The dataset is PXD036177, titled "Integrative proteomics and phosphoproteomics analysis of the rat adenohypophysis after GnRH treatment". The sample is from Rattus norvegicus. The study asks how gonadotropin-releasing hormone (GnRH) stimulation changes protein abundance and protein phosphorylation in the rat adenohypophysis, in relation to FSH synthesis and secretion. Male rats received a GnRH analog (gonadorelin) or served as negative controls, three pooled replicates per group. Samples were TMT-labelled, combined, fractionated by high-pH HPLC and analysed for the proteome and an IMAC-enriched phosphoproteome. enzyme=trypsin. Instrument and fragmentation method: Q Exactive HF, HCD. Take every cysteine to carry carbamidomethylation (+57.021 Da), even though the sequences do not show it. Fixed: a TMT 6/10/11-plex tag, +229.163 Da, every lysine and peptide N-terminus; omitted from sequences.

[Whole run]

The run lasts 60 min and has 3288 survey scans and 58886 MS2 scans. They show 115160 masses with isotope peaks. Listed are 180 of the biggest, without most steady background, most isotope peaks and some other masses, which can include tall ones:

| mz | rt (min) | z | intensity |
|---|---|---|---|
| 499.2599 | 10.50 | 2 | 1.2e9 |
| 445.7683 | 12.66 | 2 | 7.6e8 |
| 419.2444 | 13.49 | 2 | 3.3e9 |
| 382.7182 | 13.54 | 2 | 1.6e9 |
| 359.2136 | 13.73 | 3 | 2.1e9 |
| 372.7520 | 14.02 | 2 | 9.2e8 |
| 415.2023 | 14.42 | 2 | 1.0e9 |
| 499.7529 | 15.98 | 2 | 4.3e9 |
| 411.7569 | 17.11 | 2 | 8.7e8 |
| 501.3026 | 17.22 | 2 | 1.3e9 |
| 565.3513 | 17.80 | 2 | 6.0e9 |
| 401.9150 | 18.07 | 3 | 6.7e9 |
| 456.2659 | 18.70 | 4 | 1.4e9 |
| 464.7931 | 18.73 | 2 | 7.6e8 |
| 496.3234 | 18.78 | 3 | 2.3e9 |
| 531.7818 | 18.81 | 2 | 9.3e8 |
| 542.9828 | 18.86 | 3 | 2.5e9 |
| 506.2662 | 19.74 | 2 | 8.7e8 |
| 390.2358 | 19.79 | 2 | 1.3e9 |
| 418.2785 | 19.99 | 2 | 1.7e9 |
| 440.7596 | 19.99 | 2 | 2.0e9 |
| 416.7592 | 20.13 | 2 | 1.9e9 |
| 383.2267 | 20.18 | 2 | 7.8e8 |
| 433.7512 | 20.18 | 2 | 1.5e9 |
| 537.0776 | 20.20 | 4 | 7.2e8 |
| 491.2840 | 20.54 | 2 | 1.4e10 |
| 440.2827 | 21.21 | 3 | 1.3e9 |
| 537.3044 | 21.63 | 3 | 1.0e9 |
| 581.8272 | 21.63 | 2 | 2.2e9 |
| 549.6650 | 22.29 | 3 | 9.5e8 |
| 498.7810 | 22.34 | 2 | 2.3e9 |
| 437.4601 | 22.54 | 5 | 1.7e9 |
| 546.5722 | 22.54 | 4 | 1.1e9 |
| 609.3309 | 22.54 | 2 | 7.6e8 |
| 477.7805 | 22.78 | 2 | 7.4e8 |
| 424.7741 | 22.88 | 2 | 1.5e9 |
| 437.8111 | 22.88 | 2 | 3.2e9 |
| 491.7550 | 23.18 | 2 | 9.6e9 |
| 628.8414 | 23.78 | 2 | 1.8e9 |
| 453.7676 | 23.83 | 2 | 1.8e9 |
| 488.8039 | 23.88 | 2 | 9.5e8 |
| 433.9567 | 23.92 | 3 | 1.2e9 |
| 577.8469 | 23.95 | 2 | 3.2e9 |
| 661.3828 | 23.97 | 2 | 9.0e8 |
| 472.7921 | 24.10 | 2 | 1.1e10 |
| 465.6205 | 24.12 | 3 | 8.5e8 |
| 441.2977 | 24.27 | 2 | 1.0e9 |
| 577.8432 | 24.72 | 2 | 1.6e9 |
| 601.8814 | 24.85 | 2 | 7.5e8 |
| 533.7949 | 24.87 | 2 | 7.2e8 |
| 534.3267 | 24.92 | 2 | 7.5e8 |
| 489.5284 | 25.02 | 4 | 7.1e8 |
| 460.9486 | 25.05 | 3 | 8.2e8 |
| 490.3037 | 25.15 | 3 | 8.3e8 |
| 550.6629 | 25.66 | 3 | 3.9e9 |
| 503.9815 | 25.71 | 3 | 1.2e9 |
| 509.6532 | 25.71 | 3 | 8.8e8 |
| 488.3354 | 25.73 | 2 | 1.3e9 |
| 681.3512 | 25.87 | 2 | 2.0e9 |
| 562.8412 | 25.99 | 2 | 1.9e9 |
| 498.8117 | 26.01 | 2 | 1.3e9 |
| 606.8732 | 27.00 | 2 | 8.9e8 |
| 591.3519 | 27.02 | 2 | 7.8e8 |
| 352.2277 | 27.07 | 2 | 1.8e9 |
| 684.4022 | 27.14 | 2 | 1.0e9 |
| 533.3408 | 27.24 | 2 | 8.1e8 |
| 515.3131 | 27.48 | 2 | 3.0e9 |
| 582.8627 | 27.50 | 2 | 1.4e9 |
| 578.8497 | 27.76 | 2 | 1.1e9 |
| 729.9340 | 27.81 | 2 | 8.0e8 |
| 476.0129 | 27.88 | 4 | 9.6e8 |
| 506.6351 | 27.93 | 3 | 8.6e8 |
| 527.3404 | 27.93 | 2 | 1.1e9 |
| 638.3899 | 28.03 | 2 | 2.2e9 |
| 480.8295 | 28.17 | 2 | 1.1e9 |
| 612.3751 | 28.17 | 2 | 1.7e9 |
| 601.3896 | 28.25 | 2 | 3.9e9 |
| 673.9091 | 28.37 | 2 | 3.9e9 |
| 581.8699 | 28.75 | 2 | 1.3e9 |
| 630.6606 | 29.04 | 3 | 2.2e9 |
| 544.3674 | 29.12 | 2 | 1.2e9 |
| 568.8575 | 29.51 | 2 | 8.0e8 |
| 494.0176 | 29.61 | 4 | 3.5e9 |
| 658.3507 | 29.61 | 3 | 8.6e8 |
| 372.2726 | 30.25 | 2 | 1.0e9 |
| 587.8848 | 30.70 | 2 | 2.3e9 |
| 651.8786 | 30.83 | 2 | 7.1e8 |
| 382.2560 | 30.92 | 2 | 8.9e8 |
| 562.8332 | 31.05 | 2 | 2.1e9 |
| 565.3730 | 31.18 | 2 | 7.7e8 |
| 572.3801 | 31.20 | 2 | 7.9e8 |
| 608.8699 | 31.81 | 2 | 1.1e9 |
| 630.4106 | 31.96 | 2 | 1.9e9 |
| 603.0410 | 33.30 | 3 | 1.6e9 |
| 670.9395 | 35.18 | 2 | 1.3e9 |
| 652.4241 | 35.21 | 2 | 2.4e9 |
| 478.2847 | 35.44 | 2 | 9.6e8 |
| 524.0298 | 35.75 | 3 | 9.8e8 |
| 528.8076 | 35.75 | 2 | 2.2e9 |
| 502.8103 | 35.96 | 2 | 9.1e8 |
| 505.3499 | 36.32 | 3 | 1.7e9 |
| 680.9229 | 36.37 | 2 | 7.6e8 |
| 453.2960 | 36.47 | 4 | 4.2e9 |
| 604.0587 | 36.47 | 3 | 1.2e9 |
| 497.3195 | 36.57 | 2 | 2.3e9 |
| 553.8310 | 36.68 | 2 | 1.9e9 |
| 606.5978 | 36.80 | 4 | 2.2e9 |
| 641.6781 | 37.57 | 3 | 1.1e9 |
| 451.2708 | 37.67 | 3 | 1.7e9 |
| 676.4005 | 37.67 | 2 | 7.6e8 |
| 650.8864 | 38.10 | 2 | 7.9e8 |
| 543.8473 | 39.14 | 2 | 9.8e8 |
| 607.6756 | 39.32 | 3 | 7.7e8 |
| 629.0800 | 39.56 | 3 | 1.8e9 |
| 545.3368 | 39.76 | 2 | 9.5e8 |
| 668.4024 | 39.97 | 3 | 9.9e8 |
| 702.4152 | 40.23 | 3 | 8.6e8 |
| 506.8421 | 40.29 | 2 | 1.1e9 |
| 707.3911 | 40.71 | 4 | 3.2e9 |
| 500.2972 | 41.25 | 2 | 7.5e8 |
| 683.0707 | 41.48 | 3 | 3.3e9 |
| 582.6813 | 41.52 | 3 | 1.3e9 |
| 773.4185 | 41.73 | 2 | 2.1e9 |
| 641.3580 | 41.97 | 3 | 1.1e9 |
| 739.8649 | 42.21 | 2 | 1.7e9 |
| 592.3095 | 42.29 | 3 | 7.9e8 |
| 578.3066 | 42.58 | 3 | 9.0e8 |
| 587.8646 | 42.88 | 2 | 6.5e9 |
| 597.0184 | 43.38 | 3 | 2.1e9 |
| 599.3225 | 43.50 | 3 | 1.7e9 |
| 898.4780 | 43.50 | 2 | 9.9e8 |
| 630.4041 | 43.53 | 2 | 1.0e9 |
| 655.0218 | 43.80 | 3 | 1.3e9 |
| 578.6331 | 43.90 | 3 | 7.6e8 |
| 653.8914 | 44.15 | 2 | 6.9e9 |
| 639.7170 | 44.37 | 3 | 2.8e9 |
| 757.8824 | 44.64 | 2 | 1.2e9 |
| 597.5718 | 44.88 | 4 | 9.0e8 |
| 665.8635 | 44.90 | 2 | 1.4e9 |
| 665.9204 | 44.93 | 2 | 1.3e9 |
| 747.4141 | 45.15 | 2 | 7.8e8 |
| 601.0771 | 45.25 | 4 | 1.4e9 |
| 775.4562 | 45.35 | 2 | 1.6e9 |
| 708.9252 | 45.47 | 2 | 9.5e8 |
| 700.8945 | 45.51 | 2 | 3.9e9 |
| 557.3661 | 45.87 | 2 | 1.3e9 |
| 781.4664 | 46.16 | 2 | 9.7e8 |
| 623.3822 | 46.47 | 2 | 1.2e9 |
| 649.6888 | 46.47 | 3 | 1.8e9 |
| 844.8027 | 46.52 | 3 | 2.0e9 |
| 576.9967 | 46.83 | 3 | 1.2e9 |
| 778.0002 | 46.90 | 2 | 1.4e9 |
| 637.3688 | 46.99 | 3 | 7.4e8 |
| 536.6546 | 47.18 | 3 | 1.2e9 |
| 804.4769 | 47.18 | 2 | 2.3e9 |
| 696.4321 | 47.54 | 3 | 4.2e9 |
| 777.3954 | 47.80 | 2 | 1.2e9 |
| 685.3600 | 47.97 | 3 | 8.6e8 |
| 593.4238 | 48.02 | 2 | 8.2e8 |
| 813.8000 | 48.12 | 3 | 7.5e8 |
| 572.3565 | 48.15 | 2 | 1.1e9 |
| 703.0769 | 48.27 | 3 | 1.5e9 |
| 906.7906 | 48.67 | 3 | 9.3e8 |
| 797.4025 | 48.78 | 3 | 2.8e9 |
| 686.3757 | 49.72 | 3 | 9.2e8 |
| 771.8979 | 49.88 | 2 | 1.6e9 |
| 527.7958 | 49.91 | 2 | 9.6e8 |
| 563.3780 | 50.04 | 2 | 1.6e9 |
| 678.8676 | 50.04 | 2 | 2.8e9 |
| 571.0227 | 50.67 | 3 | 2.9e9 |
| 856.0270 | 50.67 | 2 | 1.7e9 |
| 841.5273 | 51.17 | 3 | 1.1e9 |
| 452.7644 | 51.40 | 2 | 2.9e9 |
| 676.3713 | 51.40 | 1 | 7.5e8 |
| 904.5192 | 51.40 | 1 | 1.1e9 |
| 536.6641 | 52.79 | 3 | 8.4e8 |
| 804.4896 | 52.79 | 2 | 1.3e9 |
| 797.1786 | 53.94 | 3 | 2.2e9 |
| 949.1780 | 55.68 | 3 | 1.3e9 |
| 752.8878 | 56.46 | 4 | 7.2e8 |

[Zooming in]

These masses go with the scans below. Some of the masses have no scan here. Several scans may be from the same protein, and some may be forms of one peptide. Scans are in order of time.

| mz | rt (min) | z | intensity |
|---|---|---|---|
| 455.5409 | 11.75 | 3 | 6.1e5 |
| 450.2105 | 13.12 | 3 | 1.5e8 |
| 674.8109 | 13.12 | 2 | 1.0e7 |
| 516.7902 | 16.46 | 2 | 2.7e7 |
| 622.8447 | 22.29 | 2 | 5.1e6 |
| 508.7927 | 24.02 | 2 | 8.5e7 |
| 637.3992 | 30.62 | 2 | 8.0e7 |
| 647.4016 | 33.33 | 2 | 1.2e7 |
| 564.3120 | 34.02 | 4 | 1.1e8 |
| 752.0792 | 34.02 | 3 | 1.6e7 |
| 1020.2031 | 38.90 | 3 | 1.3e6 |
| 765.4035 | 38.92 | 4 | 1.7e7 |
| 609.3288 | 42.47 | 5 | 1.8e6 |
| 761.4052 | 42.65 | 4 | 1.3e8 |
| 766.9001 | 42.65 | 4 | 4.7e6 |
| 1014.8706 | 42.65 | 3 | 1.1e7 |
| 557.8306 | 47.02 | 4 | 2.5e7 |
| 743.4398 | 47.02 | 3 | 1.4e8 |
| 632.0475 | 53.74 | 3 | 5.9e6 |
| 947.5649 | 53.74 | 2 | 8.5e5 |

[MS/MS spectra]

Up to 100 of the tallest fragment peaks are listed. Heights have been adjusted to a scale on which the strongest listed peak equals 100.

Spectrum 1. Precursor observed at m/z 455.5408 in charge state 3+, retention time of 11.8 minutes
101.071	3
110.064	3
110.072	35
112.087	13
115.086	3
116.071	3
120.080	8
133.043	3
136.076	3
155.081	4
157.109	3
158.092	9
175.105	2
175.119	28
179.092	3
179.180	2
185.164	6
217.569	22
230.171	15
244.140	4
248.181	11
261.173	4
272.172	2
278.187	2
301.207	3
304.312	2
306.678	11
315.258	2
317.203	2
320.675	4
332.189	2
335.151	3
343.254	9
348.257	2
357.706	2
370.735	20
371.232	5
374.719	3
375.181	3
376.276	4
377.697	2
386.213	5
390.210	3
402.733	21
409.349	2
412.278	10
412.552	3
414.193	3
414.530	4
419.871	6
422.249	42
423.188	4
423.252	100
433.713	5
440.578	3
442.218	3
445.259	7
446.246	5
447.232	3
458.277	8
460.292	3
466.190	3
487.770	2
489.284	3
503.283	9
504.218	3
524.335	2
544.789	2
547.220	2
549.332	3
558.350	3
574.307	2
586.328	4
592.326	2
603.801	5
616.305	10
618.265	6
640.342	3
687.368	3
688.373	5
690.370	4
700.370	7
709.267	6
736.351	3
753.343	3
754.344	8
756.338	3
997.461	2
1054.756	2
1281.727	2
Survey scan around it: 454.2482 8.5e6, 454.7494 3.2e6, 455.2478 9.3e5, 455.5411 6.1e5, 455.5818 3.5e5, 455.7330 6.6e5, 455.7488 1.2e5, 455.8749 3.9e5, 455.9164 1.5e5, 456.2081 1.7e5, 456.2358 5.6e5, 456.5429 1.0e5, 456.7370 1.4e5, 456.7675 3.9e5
Interpretation: LCHNEM(+15.99)CR (confidence 0.99)
Matched peaks: {"H immonium": 110.072, "y1": 175.119, "intact tag": 230.171, "R-NH3 immonium": 112.087, "b2": 503.283, "y1-NH3": 158.092, "b1": 343.254, "b3++": 320.675, "b3": 640.342, "b5++": 442.218, "y1-H2O": 157.109, "y2": 335.151, "C(cam) immonium": 133.043, "b4++": 377.697, "a1": 315.258}

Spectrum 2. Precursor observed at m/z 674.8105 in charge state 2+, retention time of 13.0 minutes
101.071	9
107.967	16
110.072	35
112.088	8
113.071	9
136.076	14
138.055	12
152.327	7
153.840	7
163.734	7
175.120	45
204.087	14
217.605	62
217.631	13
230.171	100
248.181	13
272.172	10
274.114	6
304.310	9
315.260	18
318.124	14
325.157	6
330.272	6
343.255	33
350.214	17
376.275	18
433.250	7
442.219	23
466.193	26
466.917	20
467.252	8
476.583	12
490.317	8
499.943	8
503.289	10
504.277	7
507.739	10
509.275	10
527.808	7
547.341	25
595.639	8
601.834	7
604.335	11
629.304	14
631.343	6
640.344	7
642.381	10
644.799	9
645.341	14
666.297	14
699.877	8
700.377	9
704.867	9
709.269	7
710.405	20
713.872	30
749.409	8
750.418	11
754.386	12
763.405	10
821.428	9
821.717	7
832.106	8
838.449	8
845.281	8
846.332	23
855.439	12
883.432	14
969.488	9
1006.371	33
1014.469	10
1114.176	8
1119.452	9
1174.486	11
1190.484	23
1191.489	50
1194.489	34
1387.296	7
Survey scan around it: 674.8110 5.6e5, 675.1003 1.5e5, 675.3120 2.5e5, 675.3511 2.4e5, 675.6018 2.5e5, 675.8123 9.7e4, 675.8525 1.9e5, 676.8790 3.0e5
Relative to scan 1, the neutral mass is about 15.99 Da lighter. Shared peaks include scan 1's b1, b2, b3, b5++ and y1.
Interpretation: LCHNEMCR (confidence 0.99)
Matched peaks: {"intact tag": 230.171, "y1": 175.120, "H immonium": 110.072, "y7": 1006.371, "b1": 343.255, "y3": 466.193, "y6": 846.332, "b5++": 442.219, "a1": 315.260, "y2-NH3": 318.124, "p-NH3++": 666.297, "b5": 883.432, "b4": 754.386, "a5": 855.439, "b7": 1174.486, "b2": 503.289, "b6++": 507.739, "b6": 1014.469, "R-NH3 immonium": 112.088, "y5": 709.269, "b3": 640.344}

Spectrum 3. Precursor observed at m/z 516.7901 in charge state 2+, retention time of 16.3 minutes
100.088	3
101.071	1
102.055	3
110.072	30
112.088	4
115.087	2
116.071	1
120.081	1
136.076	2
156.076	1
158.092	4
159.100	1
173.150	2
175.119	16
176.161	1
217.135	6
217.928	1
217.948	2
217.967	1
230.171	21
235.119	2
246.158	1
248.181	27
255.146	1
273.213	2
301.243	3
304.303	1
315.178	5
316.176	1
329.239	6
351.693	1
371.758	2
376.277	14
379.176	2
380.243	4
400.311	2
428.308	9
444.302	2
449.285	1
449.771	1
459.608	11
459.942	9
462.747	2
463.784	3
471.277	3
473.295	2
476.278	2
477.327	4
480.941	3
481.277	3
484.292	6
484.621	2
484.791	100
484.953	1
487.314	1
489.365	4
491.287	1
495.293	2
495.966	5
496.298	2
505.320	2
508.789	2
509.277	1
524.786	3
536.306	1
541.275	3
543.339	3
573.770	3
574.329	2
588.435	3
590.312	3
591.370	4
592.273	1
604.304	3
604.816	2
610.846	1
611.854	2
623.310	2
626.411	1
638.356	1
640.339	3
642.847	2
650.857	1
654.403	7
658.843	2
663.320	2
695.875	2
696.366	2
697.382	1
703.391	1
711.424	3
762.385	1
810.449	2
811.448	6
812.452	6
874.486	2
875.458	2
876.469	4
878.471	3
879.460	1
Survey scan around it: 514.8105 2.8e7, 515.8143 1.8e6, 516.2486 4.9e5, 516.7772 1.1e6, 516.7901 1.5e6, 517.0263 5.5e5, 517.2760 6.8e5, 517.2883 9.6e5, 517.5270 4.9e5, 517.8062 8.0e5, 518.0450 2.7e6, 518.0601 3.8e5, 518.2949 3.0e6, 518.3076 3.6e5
Interpretation: VVPEGM(+15.99)R (confidence 0.90)
Matched peaks: {"p-CH4SO++": 484.791, "intact tag": 230.171, "y1": 175.119, "b2": 428.308, "b4": 654.403, "b1": 329.239, "y3-CH4SO": 315.178, "y1-NH3": 158.092, "R-NH3 immonium": 112.088, "a1": 301.243, "b5": 711.424, "E immonium": 102.055, "y5-CH4SO": 541.275, "y6-CH4SO": 640.339, "y3": 379.176, "a2": 400.311, "a4": 626.411}

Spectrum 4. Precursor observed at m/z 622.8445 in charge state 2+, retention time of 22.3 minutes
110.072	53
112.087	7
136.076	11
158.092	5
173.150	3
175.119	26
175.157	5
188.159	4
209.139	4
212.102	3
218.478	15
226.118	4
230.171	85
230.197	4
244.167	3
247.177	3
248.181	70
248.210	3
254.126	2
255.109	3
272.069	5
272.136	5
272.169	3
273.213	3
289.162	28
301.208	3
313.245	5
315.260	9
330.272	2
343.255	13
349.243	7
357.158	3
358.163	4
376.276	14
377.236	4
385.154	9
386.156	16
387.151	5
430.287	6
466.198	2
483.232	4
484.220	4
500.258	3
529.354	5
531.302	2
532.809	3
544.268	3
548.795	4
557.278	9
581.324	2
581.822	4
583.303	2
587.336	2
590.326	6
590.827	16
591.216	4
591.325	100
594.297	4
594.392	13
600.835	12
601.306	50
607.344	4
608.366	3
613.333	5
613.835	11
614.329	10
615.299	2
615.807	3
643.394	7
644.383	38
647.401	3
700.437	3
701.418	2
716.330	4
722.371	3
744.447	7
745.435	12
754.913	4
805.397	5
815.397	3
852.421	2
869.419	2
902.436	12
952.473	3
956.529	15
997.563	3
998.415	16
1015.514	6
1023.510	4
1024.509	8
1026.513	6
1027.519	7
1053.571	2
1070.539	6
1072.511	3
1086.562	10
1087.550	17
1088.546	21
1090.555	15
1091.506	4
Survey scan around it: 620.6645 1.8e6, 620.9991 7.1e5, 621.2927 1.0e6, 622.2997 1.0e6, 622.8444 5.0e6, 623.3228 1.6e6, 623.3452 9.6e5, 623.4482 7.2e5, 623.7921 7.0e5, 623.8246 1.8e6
Interpretation: LSVN(+0.98)TPNNR (confidence 0.99)
Matched peaks: {"intact tag": 230.171, "y5": 601.306, "b4": 644.383, "y2": 289.162, "y1": 175.119, "b7": 956.529, "b1": 343.255, "y8": 902.436, "b5": 745.435, "p-H2O++": 613.835, "p-NH3++": 614.329, "a1": 315.260, "R-NH3 immonium": 112.087, "b2": 430.287, "y2-NH3": 272.136, "y1-NH3": 158.092, "b3": 529.354, "y4-NH3": 483.232, "y6": 716.330, "y4": 500.258, "y7": 815.397, "y5-H2O": 583.303}

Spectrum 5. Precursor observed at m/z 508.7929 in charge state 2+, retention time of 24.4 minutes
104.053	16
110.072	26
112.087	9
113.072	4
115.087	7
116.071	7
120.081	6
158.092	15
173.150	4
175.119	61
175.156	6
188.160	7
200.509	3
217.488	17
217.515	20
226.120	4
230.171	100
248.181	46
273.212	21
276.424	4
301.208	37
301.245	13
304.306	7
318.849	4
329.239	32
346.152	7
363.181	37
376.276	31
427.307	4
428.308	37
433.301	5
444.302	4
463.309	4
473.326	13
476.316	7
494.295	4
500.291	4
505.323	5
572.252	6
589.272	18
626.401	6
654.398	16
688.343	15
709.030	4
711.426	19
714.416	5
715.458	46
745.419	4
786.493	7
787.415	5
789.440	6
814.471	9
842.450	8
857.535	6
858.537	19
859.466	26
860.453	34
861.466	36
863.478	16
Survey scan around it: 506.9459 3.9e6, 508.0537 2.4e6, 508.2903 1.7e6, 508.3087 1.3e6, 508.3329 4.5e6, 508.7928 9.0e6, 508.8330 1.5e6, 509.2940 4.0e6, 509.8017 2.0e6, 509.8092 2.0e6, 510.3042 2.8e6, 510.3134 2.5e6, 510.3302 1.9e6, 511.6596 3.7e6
Relative to scan 3, this peptide measures about 15.99 Da lighter. The peaks in common include scan 3's b1, b2, b4, b5 and y1. Shifted by that mass: scan 3's y3 to 363.181.
Interpretation: VVPEGMR (confidence 0.98)
Matched peaks: {"intact tag": 230.171, "y1": 175.119, "b2": 428.308, "y3": 363.181, "b1": 329.239, "b5": 711.426, "y5": 589.272, "M immonium": 104.053, "b4": 654.398, "y6": 688.343, "y1-NH3": 158.092, "a1": 301.245, "a6": 814.471, "R-NH3 immonium": 112.087, "b6": 842.450, "y3-NH3": 346.152, "y5-NH3": 572.252}

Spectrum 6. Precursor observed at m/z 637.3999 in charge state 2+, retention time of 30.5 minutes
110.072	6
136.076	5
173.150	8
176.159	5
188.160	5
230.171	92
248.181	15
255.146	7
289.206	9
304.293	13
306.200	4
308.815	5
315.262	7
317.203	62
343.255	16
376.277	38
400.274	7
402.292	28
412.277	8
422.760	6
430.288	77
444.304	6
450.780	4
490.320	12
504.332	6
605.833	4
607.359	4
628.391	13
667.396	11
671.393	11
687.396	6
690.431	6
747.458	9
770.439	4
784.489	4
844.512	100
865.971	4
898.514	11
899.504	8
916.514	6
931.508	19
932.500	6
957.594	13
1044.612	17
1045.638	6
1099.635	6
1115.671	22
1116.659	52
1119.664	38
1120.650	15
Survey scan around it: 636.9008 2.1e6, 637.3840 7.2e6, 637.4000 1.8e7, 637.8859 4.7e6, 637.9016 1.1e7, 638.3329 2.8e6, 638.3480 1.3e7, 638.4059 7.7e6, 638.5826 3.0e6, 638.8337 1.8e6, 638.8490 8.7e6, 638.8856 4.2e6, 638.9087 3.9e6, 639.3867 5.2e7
Interpretation: SLPGSINK (confidence 0.99)
Matched peaks: {"y6": 844.512, "intact tag": 230.171, "b2": 430.288, "b1": 317.203, "y1": 376.277, "a2": 402.292, "p-H2O++": 628.391, "y7": 957.594, "y2": 490.320, "b7": 898.514, "b5": 671.393, "y5": 747.458, "a1": 289.206, "b2-H2O": 412.277, "y6++": 422.760, "y4": 690.431}

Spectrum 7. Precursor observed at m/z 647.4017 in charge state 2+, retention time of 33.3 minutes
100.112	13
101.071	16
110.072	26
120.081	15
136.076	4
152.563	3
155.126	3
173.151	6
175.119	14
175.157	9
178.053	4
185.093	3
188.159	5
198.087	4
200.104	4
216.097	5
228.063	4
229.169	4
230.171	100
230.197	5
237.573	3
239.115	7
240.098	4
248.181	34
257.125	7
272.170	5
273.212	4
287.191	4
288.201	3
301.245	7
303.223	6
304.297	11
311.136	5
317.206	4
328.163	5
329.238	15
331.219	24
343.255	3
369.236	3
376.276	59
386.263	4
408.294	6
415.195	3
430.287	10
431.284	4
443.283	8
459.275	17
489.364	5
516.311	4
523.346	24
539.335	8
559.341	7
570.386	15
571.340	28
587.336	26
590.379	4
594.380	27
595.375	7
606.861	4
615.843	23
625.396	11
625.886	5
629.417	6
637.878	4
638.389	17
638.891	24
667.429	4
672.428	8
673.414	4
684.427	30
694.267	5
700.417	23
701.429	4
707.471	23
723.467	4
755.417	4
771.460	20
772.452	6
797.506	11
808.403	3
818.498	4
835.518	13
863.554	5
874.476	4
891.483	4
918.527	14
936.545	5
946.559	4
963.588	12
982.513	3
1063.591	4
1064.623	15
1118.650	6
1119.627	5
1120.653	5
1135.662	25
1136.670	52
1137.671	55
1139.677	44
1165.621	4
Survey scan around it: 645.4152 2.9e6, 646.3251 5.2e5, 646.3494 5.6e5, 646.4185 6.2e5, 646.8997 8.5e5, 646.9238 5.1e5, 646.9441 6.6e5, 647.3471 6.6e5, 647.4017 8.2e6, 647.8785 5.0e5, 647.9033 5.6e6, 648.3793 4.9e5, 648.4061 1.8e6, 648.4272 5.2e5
Interpretation: TQQLAFK (confidence 0.99)
Matched peaks: {"intact tag": 230.171, "y1": 376.276, "y3": 594.380, "b3": 587.336, "y2": 523.346, "b1": 331.219, "p-NH3++": 638.891, "y4": 707.471, "b4": 700.417, "b5": 771.460, "b2": 459.275, "p-H2O++": 638.389, "Q immonium": 101.071, "F immonium": 120.081, "b6": 918.527, "y5": 835.518, "y6": 963.588, "a4": 672.428, "a3": 559.341, "a1": 303.223, "a2": 431.284, "y5-NH3": 818.498, "y6-NH3": 946.559}

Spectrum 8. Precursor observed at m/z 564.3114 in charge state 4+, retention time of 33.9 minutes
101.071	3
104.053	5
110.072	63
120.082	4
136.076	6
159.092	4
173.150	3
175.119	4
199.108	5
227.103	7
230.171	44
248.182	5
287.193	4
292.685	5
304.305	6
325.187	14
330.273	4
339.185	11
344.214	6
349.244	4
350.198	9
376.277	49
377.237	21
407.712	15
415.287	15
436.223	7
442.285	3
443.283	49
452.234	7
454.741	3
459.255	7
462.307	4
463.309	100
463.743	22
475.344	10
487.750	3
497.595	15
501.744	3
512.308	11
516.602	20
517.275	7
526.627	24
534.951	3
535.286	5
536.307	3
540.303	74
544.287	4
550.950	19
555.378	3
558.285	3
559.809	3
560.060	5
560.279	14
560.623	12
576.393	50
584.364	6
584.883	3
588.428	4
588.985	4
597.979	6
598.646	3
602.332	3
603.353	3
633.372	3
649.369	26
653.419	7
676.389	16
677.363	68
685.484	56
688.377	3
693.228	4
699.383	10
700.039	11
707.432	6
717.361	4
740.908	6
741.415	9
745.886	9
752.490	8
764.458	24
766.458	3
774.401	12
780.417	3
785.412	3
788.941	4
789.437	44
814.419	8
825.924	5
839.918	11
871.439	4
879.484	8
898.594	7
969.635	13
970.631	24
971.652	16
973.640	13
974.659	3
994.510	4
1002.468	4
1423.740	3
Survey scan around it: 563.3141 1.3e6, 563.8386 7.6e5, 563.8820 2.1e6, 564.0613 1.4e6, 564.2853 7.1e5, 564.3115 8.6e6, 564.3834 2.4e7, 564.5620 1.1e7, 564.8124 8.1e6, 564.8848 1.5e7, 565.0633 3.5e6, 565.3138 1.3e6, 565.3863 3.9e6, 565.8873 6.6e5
Interpretation: FYHPEKDDGMLSK (confidence 0.99)
Matched peaks: {"y2": 463.309, "b2": 540.303, "b3": 677.363, "H immonium": 110.072, "y3": 576.393, "y1": 376.277, "y10++": 789.437, "intact tag": 230.171, "a3": 649.369, "y5": 764.458, "y10+++": 526.627, "b1": 377.237, "b9+++": 516.602, "y8++": 676.389, "b8+++": 497.595, "b10+++": 560.279, "b3++": 339.185, "b10++": 839.918, "a2": 512.308, "b8++": 745.886, "y9++ isotope": 741.415, "y6": 879.484, "int. PEKDD": 814.419, "b7+++": 459.255, "b5++": 452.234, "int. PE": 227.103, "y9++": 740.908, "int. PEK": 584.364, "Y immonium": 136.076, "y4": 707.432, "b11+++": 597.979, "p-NH3++++": 560.060, "int. PE-CO": 199.108, "M immonium": 104.053, "int. PEKDDG": 871.439, "int. EKDD": 717.361, "F immonium": 120.082, "y7": 994.510, "a1": 349.244, "p-H2O++++": 559.809, "b7++": 688.377, "int. EKD": 602.332}
Looks chimeric with: GGVPLVK [z=2] - b2 344.214, b3 443.283, y2 475.344, y3 588.428, b5 653.419, y4 685.484, b6 752.490

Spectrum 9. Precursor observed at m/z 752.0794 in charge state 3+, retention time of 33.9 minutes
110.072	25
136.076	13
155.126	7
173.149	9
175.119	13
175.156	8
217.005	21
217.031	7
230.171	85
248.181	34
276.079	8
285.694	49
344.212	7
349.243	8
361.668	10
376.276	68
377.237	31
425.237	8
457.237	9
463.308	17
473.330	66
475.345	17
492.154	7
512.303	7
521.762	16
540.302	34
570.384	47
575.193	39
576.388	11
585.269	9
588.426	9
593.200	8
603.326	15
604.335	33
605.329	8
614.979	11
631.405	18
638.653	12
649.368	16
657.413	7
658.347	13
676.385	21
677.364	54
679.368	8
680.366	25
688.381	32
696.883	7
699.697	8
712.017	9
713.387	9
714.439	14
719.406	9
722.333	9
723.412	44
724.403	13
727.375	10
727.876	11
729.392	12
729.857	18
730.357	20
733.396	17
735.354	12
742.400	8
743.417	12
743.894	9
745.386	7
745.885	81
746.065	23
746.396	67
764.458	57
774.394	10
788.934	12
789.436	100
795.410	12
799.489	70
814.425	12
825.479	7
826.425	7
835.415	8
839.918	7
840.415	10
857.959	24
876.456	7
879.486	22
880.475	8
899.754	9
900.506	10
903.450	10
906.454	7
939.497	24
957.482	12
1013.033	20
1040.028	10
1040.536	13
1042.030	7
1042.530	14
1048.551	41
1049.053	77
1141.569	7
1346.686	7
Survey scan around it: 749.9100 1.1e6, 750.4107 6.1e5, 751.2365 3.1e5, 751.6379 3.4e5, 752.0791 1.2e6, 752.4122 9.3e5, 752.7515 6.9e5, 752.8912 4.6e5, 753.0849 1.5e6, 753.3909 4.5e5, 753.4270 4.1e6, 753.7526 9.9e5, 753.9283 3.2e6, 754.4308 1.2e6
Same neutral mass as scan 8, at another charge and at about the same time. Recurring here: scan 8's b10++, y1, y2, y3, y5, y6, y8++ and y10++.
Interpretation: FYHPEKDDGMLSK (confidence 0.99)
Matched peaks: {"y10++": 789.436, "intact tag": 230.171, "b8++": 745.885, "y1": 376.276, "p-NH3+++": 746.396, "y5": 764.458, "b3": 677.364, "b2": 540.302, "b7++": 688.381, "b1": 377.237, "H immonium": 110.072, "y11++": 857.959, "y12++": 939.497, "p-H2O+++": 746.065, "y6": 879.486, "y8++": 676.385, "y2": 463.308, "a3": 649.368, "Y immonium": 136.076, "y3": 576.388, "b10++ isotope": 840.415, "b5": 903.450, "b9++": 774.394, "a1": 349.243, "b7-H2O++": 679.368, "a2": 512.303, "b10++": 839.918}

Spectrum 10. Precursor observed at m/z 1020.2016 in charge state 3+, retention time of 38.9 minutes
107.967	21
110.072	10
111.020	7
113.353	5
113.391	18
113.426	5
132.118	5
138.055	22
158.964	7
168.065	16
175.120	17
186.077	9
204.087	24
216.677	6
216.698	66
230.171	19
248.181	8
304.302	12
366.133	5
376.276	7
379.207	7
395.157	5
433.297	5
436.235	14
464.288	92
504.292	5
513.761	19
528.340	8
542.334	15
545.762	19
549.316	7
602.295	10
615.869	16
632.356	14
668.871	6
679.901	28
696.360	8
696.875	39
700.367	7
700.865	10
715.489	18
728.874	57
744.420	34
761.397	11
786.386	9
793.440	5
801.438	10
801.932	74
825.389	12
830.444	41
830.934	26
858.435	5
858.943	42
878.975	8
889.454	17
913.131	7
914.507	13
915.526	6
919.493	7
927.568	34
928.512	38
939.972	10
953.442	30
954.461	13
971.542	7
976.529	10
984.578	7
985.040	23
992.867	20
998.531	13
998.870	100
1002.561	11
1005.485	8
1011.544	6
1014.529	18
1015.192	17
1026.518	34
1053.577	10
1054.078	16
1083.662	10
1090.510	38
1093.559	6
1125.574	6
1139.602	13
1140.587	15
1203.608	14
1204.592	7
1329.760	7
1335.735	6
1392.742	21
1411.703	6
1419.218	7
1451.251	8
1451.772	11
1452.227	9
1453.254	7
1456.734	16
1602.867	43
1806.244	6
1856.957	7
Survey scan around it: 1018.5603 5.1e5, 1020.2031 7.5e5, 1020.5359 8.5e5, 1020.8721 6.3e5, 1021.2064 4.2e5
Interpretation: QKPDGVFQEDGPVIHQEM(+15.99)IGGFR (confidence 0.99)
Matched peaks: {"p-CH4SO+++": 998.870, "b4++": 464.288, "b10++": 801.932, "y13++": 728.874, "b10": 1602.867, "b11++": 830.444, "y13-CH4SO++": 696.875, "y9": 1090.510, "b13++": 928.512, "y9-CH4SO": 1026.518, "b4": 927.568, "b9++": 744.420, "y8": 953.442, "b8++": 679.901, "b14++": 985.040, "y13-CH4SO": 1392.742, "intact tag": 230.171, "y9++": 545.762, "y9-CH4SO++": 513.761, "b2": 715.489, "p-NH3+++": 1014.529, "y8-CH4SO": 889.454, "y1": 175.120, "y13": 1456.734, "b7++": 615.869, "b15++ isotope": 1054.078, "b6++": 542.334, "y4": 436.235, "y10": 1203.608, "y6-CH4SO": 632.356, "y10-CH4SO": 1139.602, "y7": 825.389, "y7-CH4SO": 761.397, "b14-NH3++": 976.529, "y12++ isotope": 700.865, "H immonium": 110.072, "y10++": 602.295, "b6": 1083.662, "b15++": 1053.577, "y14++": 786.386, "b12++": 878.975, "y6": 696.360, "y5": 549.316, "b13-H2O++": 919.493, "y12++": 700.367, "y3": 379.207, "b5": 984.578}

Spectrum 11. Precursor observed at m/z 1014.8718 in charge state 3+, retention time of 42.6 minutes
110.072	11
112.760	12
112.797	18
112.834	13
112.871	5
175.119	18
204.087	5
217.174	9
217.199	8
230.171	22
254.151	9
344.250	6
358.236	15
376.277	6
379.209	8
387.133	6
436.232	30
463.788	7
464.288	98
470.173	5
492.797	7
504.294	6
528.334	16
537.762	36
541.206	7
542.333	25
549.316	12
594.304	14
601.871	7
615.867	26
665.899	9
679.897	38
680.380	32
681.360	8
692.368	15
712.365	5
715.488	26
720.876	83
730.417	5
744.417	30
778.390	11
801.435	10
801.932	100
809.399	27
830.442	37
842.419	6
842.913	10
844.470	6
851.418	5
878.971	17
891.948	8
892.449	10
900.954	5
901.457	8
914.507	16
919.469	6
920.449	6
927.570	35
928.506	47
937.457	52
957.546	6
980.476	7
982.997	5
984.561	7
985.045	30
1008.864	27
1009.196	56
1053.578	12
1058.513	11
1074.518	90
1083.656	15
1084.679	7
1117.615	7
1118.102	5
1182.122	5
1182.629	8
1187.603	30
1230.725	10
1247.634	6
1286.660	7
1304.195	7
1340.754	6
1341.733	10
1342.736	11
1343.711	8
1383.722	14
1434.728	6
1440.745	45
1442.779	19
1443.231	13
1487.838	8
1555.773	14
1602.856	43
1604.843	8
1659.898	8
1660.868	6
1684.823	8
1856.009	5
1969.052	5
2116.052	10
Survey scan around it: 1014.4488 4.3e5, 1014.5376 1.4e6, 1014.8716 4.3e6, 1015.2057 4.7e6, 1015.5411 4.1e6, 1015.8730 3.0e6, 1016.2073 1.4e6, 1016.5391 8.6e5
Against scan 10, the neutral mass is about 15.99 Da lighter. Recurring here: scan 10's b12++, b13++, b14++, b15++, y1, y3, y4 and y5. Moved by the same mass, divided by the ion's charge: that scan's y7 to 809.399, y8 to 937.457, y9 to 1074.518, y9++ to 537.762, y10 to 1187.603.
Interpretation: QKPDGVFQEDGPVIHQEMIGGFR (confidence 0.99)
Matched peaks: {"b10++": 801.932, "b4++": 464.288, "y9": 1074.518, "y13++": 720.876, "p-NH3+++": 1009.196, "y8": 937.457, "b13++": 928.506, "y13": 1440.745, "b10": 1602.856, "b8++": 679.897, "b11++": 830.442, "y9++": 537.762, "b4": 927.570, "b9++": 744.417, "y10": 1187.603, "b14++": 985.045, "y4": 436.232, "y7": 809.399, "p-H2O+++": 1008.864, "b7++": 615.867, "b2": 715.488, "b6++": 542.333, "intact tag": 230.171, "y1": 175.119, "b12++": 878.971, "y12++": 692.368, "b6": 1083.656, "y10++": 594.304, "y14": 1555.773, "y12": 1383.722, "y5": 549.316, "b15++": 1053.578, "y19++": 1058.513, "y14++": 778.390, "H immonium": 110.072, "b7": 1230.725, "y15++": 842.913, "y19": 2116.052, "int. GPV": 254.151, "b17++ isotope": 1182.629, "y3": 379.209, "y15": 1684.823, "b9": 1487.838, "b16++": 1117.615, "b5++": 492.797, "b19++": 1304.195, "y11": 1286.660, "y17++": 980.476, "y13-NH3++": 712.365, "b13": 1856.009, "b17++": 1182.122}

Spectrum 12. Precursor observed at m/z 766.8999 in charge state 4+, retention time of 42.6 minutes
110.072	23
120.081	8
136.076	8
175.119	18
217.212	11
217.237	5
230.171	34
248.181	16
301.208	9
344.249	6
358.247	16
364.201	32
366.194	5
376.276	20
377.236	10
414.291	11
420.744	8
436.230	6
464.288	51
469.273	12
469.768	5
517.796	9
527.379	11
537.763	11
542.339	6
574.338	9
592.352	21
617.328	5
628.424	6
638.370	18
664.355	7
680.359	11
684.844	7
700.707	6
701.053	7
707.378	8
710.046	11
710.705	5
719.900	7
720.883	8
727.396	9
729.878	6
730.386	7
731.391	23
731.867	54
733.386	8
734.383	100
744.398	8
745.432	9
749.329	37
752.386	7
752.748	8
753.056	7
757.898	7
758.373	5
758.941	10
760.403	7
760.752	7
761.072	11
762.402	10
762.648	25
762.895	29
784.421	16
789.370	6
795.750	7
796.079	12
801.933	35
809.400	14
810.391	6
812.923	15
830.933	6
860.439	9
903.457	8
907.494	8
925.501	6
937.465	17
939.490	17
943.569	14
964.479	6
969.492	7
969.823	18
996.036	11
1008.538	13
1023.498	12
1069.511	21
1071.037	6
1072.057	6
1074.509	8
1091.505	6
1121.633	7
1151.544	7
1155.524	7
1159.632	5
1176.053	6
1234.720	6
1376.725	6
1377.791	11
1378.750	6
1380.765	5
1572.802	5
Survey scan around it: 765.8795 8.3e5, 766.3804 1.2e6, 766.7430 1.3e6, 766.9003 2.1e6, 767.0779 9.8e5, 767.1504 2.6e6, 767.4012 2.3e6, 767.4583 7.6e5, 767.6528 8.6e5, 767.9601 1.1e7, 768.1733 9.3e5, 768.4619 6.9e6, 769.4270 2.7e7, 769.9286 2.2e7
Relative to scan 11, this peptide measures about 21.98 Da heavier. Shared peaks include scan 11's b6++, y1, y4, y7, y8, y9, y9++ and y13++. Shifted by that mass, divided by the ion's charge: that scan's b10++ to 812.923, b13++ to 939.490, b14++ to 996.036, y19++ to 1069.511.
Interpretation: QKPDGVFQEDGPVIHQEMIGGFR and a sodium ion in place of a proton (+21.982 Da), position not fixed by the fragments (confidence 0.90)
Matched peaks: {"b4++": 464.288, "intact tag": 230.171, "p-NH3++++ isotope": 762.895, "p-NH3++++": 762.648, "H immonium": 110.072, "y19++": 1069.511, "y1": 175.119, "y8": 937.465, "b13++": 939.490, "b2++": 358.247, "b10++": 812.923, "y7": 809.400, "b17+++ isotope": 796.079, "b14++": 996.036, "y6": 680.359, "b15+++": 710.046, "y9++": 537.763, "p-H2O++++": 762.402, "y9": 1074.509, "F immonium": 120.081, "y13++": 720.883, "b17+++": 795.750, "b6++": 542.339, "y4": 436.230}

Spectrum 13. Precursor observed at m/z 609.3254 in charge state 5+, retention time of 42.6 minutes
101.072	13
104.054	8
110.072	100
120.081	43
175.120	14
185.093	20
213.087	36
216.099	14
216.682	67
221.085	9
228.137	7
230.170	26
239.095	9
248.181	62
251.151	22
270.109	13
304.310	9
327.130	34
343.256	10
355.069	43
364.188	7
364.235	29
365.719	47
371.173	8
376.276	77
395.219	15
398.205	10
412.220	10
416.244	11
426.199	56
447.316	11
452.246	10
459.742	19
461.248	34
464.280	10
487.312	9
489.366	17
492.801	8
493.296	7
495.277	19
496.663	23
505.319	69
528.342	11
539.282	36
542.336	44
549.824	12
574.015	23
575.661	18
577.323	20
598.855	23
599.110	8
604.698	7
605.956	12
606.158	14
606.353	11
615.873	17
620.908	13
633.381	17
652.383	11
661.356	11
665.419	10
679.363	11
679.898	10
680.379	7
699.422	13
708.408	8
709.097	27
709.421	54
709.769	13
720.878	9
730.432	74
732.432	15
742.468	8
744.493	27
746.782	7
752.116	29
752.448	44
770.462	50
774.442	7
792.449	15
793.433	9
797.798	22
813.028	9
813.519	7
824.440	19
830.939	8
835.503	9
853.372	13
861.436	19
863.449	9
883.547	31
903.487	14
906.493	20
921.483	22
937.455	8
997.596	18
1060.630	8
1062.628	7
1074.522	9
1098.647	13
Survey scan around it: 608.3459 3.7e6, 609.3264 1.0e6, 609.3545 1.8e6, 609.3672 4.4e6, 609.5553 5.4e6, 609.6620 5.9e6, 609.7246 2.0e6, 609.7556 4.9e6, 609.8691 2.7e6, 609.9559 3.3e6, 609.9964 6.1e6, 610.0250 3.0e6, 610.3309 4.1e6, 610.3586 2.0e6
Same neutral mass as scan 11, at another charge and at about the same time. The peaks in common include scan 11's b5++, b6++, b7++, b8++, y1, y8, y9 and y13++.
Interpretation: QKPDGVFQEDGPVIHQEMIGGFR (confidence 0.90)
Matched peaks: {"H immonium": 110.072, "b6++": 542.336, "F immonium": 120.081, "intact tag": 230.170, "b7++": 615.873, "y1": 175.120, "Q immonium": 101.072, "b8++": 679.898, "y9": 1074.522, "y13++": 720.878, "M immonium": 104.054, "b5++": 492.801, "y8": 937.455}
Looks chimeric with: LELGGALNTPQEK [z=3] - y1 376.276, y2 505.319, y3 633.381, b5 699.422, y4 730.432, b6 770.462, b7 883.547, b8 997.596, b9 1098.647

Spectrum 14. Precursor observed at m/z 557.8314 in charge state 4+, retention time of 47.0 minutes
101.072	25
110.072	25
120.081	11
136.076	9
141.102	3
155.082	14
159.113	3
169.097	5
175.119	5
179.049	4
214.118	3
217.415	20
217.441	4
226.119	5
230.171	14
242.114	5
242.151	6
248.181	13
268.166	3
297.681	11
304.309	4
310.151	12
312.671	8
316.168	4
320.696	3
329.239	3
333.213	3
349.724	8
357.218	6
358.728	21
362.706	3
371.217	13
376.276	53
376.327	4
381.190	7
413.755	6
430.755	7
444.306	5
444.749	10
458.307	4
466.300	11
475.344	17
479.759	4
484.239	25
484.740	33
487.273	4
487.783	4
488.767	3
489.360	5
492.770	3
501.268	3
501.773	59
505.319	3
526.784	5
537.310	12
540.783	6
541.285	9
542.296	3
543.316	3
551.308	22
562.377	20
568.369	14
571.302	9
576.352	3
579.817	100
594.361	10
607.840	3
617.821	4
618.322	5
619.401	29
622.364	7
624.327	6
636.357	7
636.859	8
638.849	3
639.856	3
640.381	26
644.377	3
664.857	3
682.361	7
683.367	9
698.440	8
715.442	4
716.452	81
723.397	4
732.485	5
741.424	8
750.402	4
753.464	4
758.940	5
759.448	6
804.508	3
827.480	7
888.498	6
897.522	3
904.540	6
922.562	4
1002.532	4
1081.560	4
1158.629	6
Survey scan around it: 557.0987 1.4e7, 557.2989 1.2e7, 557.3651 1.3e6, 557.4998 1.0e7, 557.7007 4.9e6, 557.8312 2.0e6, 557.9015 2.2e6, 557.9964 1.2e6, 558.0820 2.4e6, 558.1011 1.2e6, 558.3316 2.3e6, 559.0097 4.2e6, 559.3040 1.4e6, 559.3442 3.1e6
Interpretation: VHQFFNVGLIQPGSVK (confidence 0.99)
Matched peaks: {"b8++": 579.817, "y5": 716.452, "b6++": 501.773, "y1": 376.276, "y4": 619.401, "Q immonium": 101.072, "H immonium": 110.072, "b7++": 551.308, "y5++": 358.728, "y3": 562.377, "y2": 475.344, "intact tag": 230.171, "int. PG": 155.082, "b4++": 371.217, "b2": 466.300, "F immonium": 120.081, "b3++": 297.681, "b5++": 444.749, "b3": 594.361, "b8-NH3++": 571.302, "y5-H2O": 698.440, "y5-H2O++": 349.724, "b9++ isotope": 636.859, "b4": 741.424, "y6-NH3": 827.480, "b9++": 636.357, "b5": 888.498, "b8": 1158.629, "int. IQ": 242.151, "y6-H2O++": 413.755, "int. QP": 226.119, "int. PGS": 242.114, "b6": 1002.532, "b3-H2O": 576.352, "b6-H2O++": 492.770, "int. NV": 214.118, "b4-NH3++": 362.706, "b1": 329.239, "b7-H2O++": 542.296}

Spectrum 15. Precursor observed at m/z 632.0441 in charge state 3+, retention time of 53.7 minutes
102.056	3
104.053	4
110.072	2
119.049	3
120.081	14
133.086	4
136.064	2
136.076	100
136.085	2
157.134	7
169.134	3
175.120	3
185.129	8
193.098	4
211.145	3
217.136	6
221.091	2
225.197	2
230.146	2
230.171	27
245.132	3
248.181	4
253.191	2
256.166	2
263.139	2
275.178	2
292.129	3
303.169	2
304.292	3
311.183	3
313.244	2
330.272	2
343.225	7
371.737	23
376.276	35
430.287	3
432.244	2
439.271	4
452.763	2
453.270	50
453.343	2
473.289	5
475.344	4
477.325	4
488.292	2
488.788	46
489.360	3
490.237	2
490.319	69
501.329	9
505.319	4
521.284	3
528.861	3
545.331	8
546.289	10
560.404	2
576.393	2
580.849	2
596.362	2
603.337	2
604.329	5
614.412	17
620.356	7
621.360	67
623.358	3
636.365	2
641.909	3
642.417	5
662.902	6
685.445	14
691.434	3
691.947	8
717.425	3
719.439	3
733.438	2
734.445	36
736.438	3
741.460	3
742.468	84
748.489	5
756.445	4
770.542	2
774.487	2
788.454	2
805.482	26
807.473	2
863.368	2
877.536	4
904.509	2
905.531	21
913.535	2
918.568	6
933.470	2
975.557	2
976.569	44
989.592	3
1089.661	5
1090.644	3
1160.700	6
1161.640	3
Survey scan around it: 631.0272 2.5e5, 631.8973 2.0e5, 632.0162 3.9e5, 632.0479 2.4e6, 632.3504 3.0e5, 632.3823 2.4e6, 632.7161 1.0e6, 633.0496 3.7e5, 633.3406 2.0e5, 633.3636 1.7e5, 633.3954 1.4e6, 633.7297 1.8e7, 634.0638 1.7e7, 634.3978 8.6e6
Interpretation: TVAIAGYALALMNK (confidence 0.90)
Matched peaks: {"Y immonium": 136.076, "b6": 742.468, "y2": 490.319, "y3": 621.360, "b8": 976.569, "y4": 734.445, "y1": 376.276, "intact tag": 230.171, "y5": 805.482, "b7": 905.531, "b4": 614.412, "b5": 685.445, "b3": 501.329, "int. AI": 185.129, "int. AI-CO": 157.134, "y6": 918.568, "b10": 1160.700, "int. LM-CO": 217.136, "y3-NH3": 604.329, "b9": 1089.661, "y2-NH3": 473.289, "M immonium": 104.053, "int. GY-CO": 193.098, "a7": 877.536, "int. AGY": 292.129, "b2": 430.287, "y4-NH3": 717.425, "y3++": 311.183, "int. LM": 245.132, "y5-NH3": 788.454, "int. GY": 221.091, "int. AIA": 256.166}

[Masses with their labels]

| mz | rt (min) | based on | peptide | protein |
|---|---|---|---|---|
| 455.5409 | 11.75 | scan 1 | LCHNEM(+15.99)CR | C3 |
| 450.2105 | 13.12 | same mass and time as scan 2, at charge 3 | LCHNEMCR | C3 |
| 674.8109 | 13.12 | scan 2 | LCHNEMCR | C3 |
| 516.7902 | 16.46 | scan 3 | VVPEGM(+15.99)R | C3 |
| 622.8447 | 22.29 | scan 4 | LSVN(+0.98)TPNNR | C3 |
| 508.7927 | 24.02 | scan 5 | VVPEGMR | C3 |
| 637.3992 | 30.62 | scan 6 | SLPGSINK | C3 |
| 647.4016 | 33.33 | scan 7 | TQQLAFK | C3 |
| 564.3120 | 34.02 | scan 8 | FYHPEKDDGMLSK | C3 |
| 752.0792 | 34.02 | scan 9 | FYHPEKDDGMLSK | C3 |
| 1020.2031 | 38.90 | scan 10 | QKPDGVFQEDGPVIHQEM(+15.99)IGGFR | C3 |
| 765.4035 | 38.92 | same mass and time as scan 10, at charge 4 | QKPDGVFQEDGPVIHQEM(+15.99)IGGFR | C3 |
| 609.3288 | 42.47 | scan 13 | QKPDGVFQEDGPVIHQEMIGGFR | C3 |
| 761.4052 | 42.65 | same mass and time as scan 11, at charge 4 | QKPDGVFQEDGPVIHQEMIGGFR | C3 |
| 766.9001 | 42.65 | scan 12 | QKPDGVFQEDGPVIHQEMIGGFR, carrying a sodium ion in place of a proton (+21.982 Da) at an undetermined site | C3 |
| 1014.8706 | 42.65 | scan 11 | QKPDGVFQEDGPVIHQEMIGGFR | C3 |
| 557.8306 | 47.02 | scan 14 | VHQFFNVGLIQPGSVK | C3 |
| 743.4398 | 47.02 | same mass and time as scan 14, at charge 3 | VHQFFNVGLIQPGSVK | C3 |
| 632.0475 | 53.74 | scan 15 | TVAIAGYALALMNK | C3 |
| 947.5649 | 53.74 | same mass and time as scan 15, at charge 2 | TVAIAGYALALMNK | C3 |

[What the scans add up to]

- Scans 1, 2, 3, 4, 5, 6, 7, 8, 9, 10, 11, 12, 13, 14 and 15: 9 peptides of Complement C3 (C3, P01026). These scans cover residues 408-416, 931-937, 1054-1060, 1112-1134, 1164-1171, 1188-1201, 1463-1478 and 1492-1512 of its 1663 residues.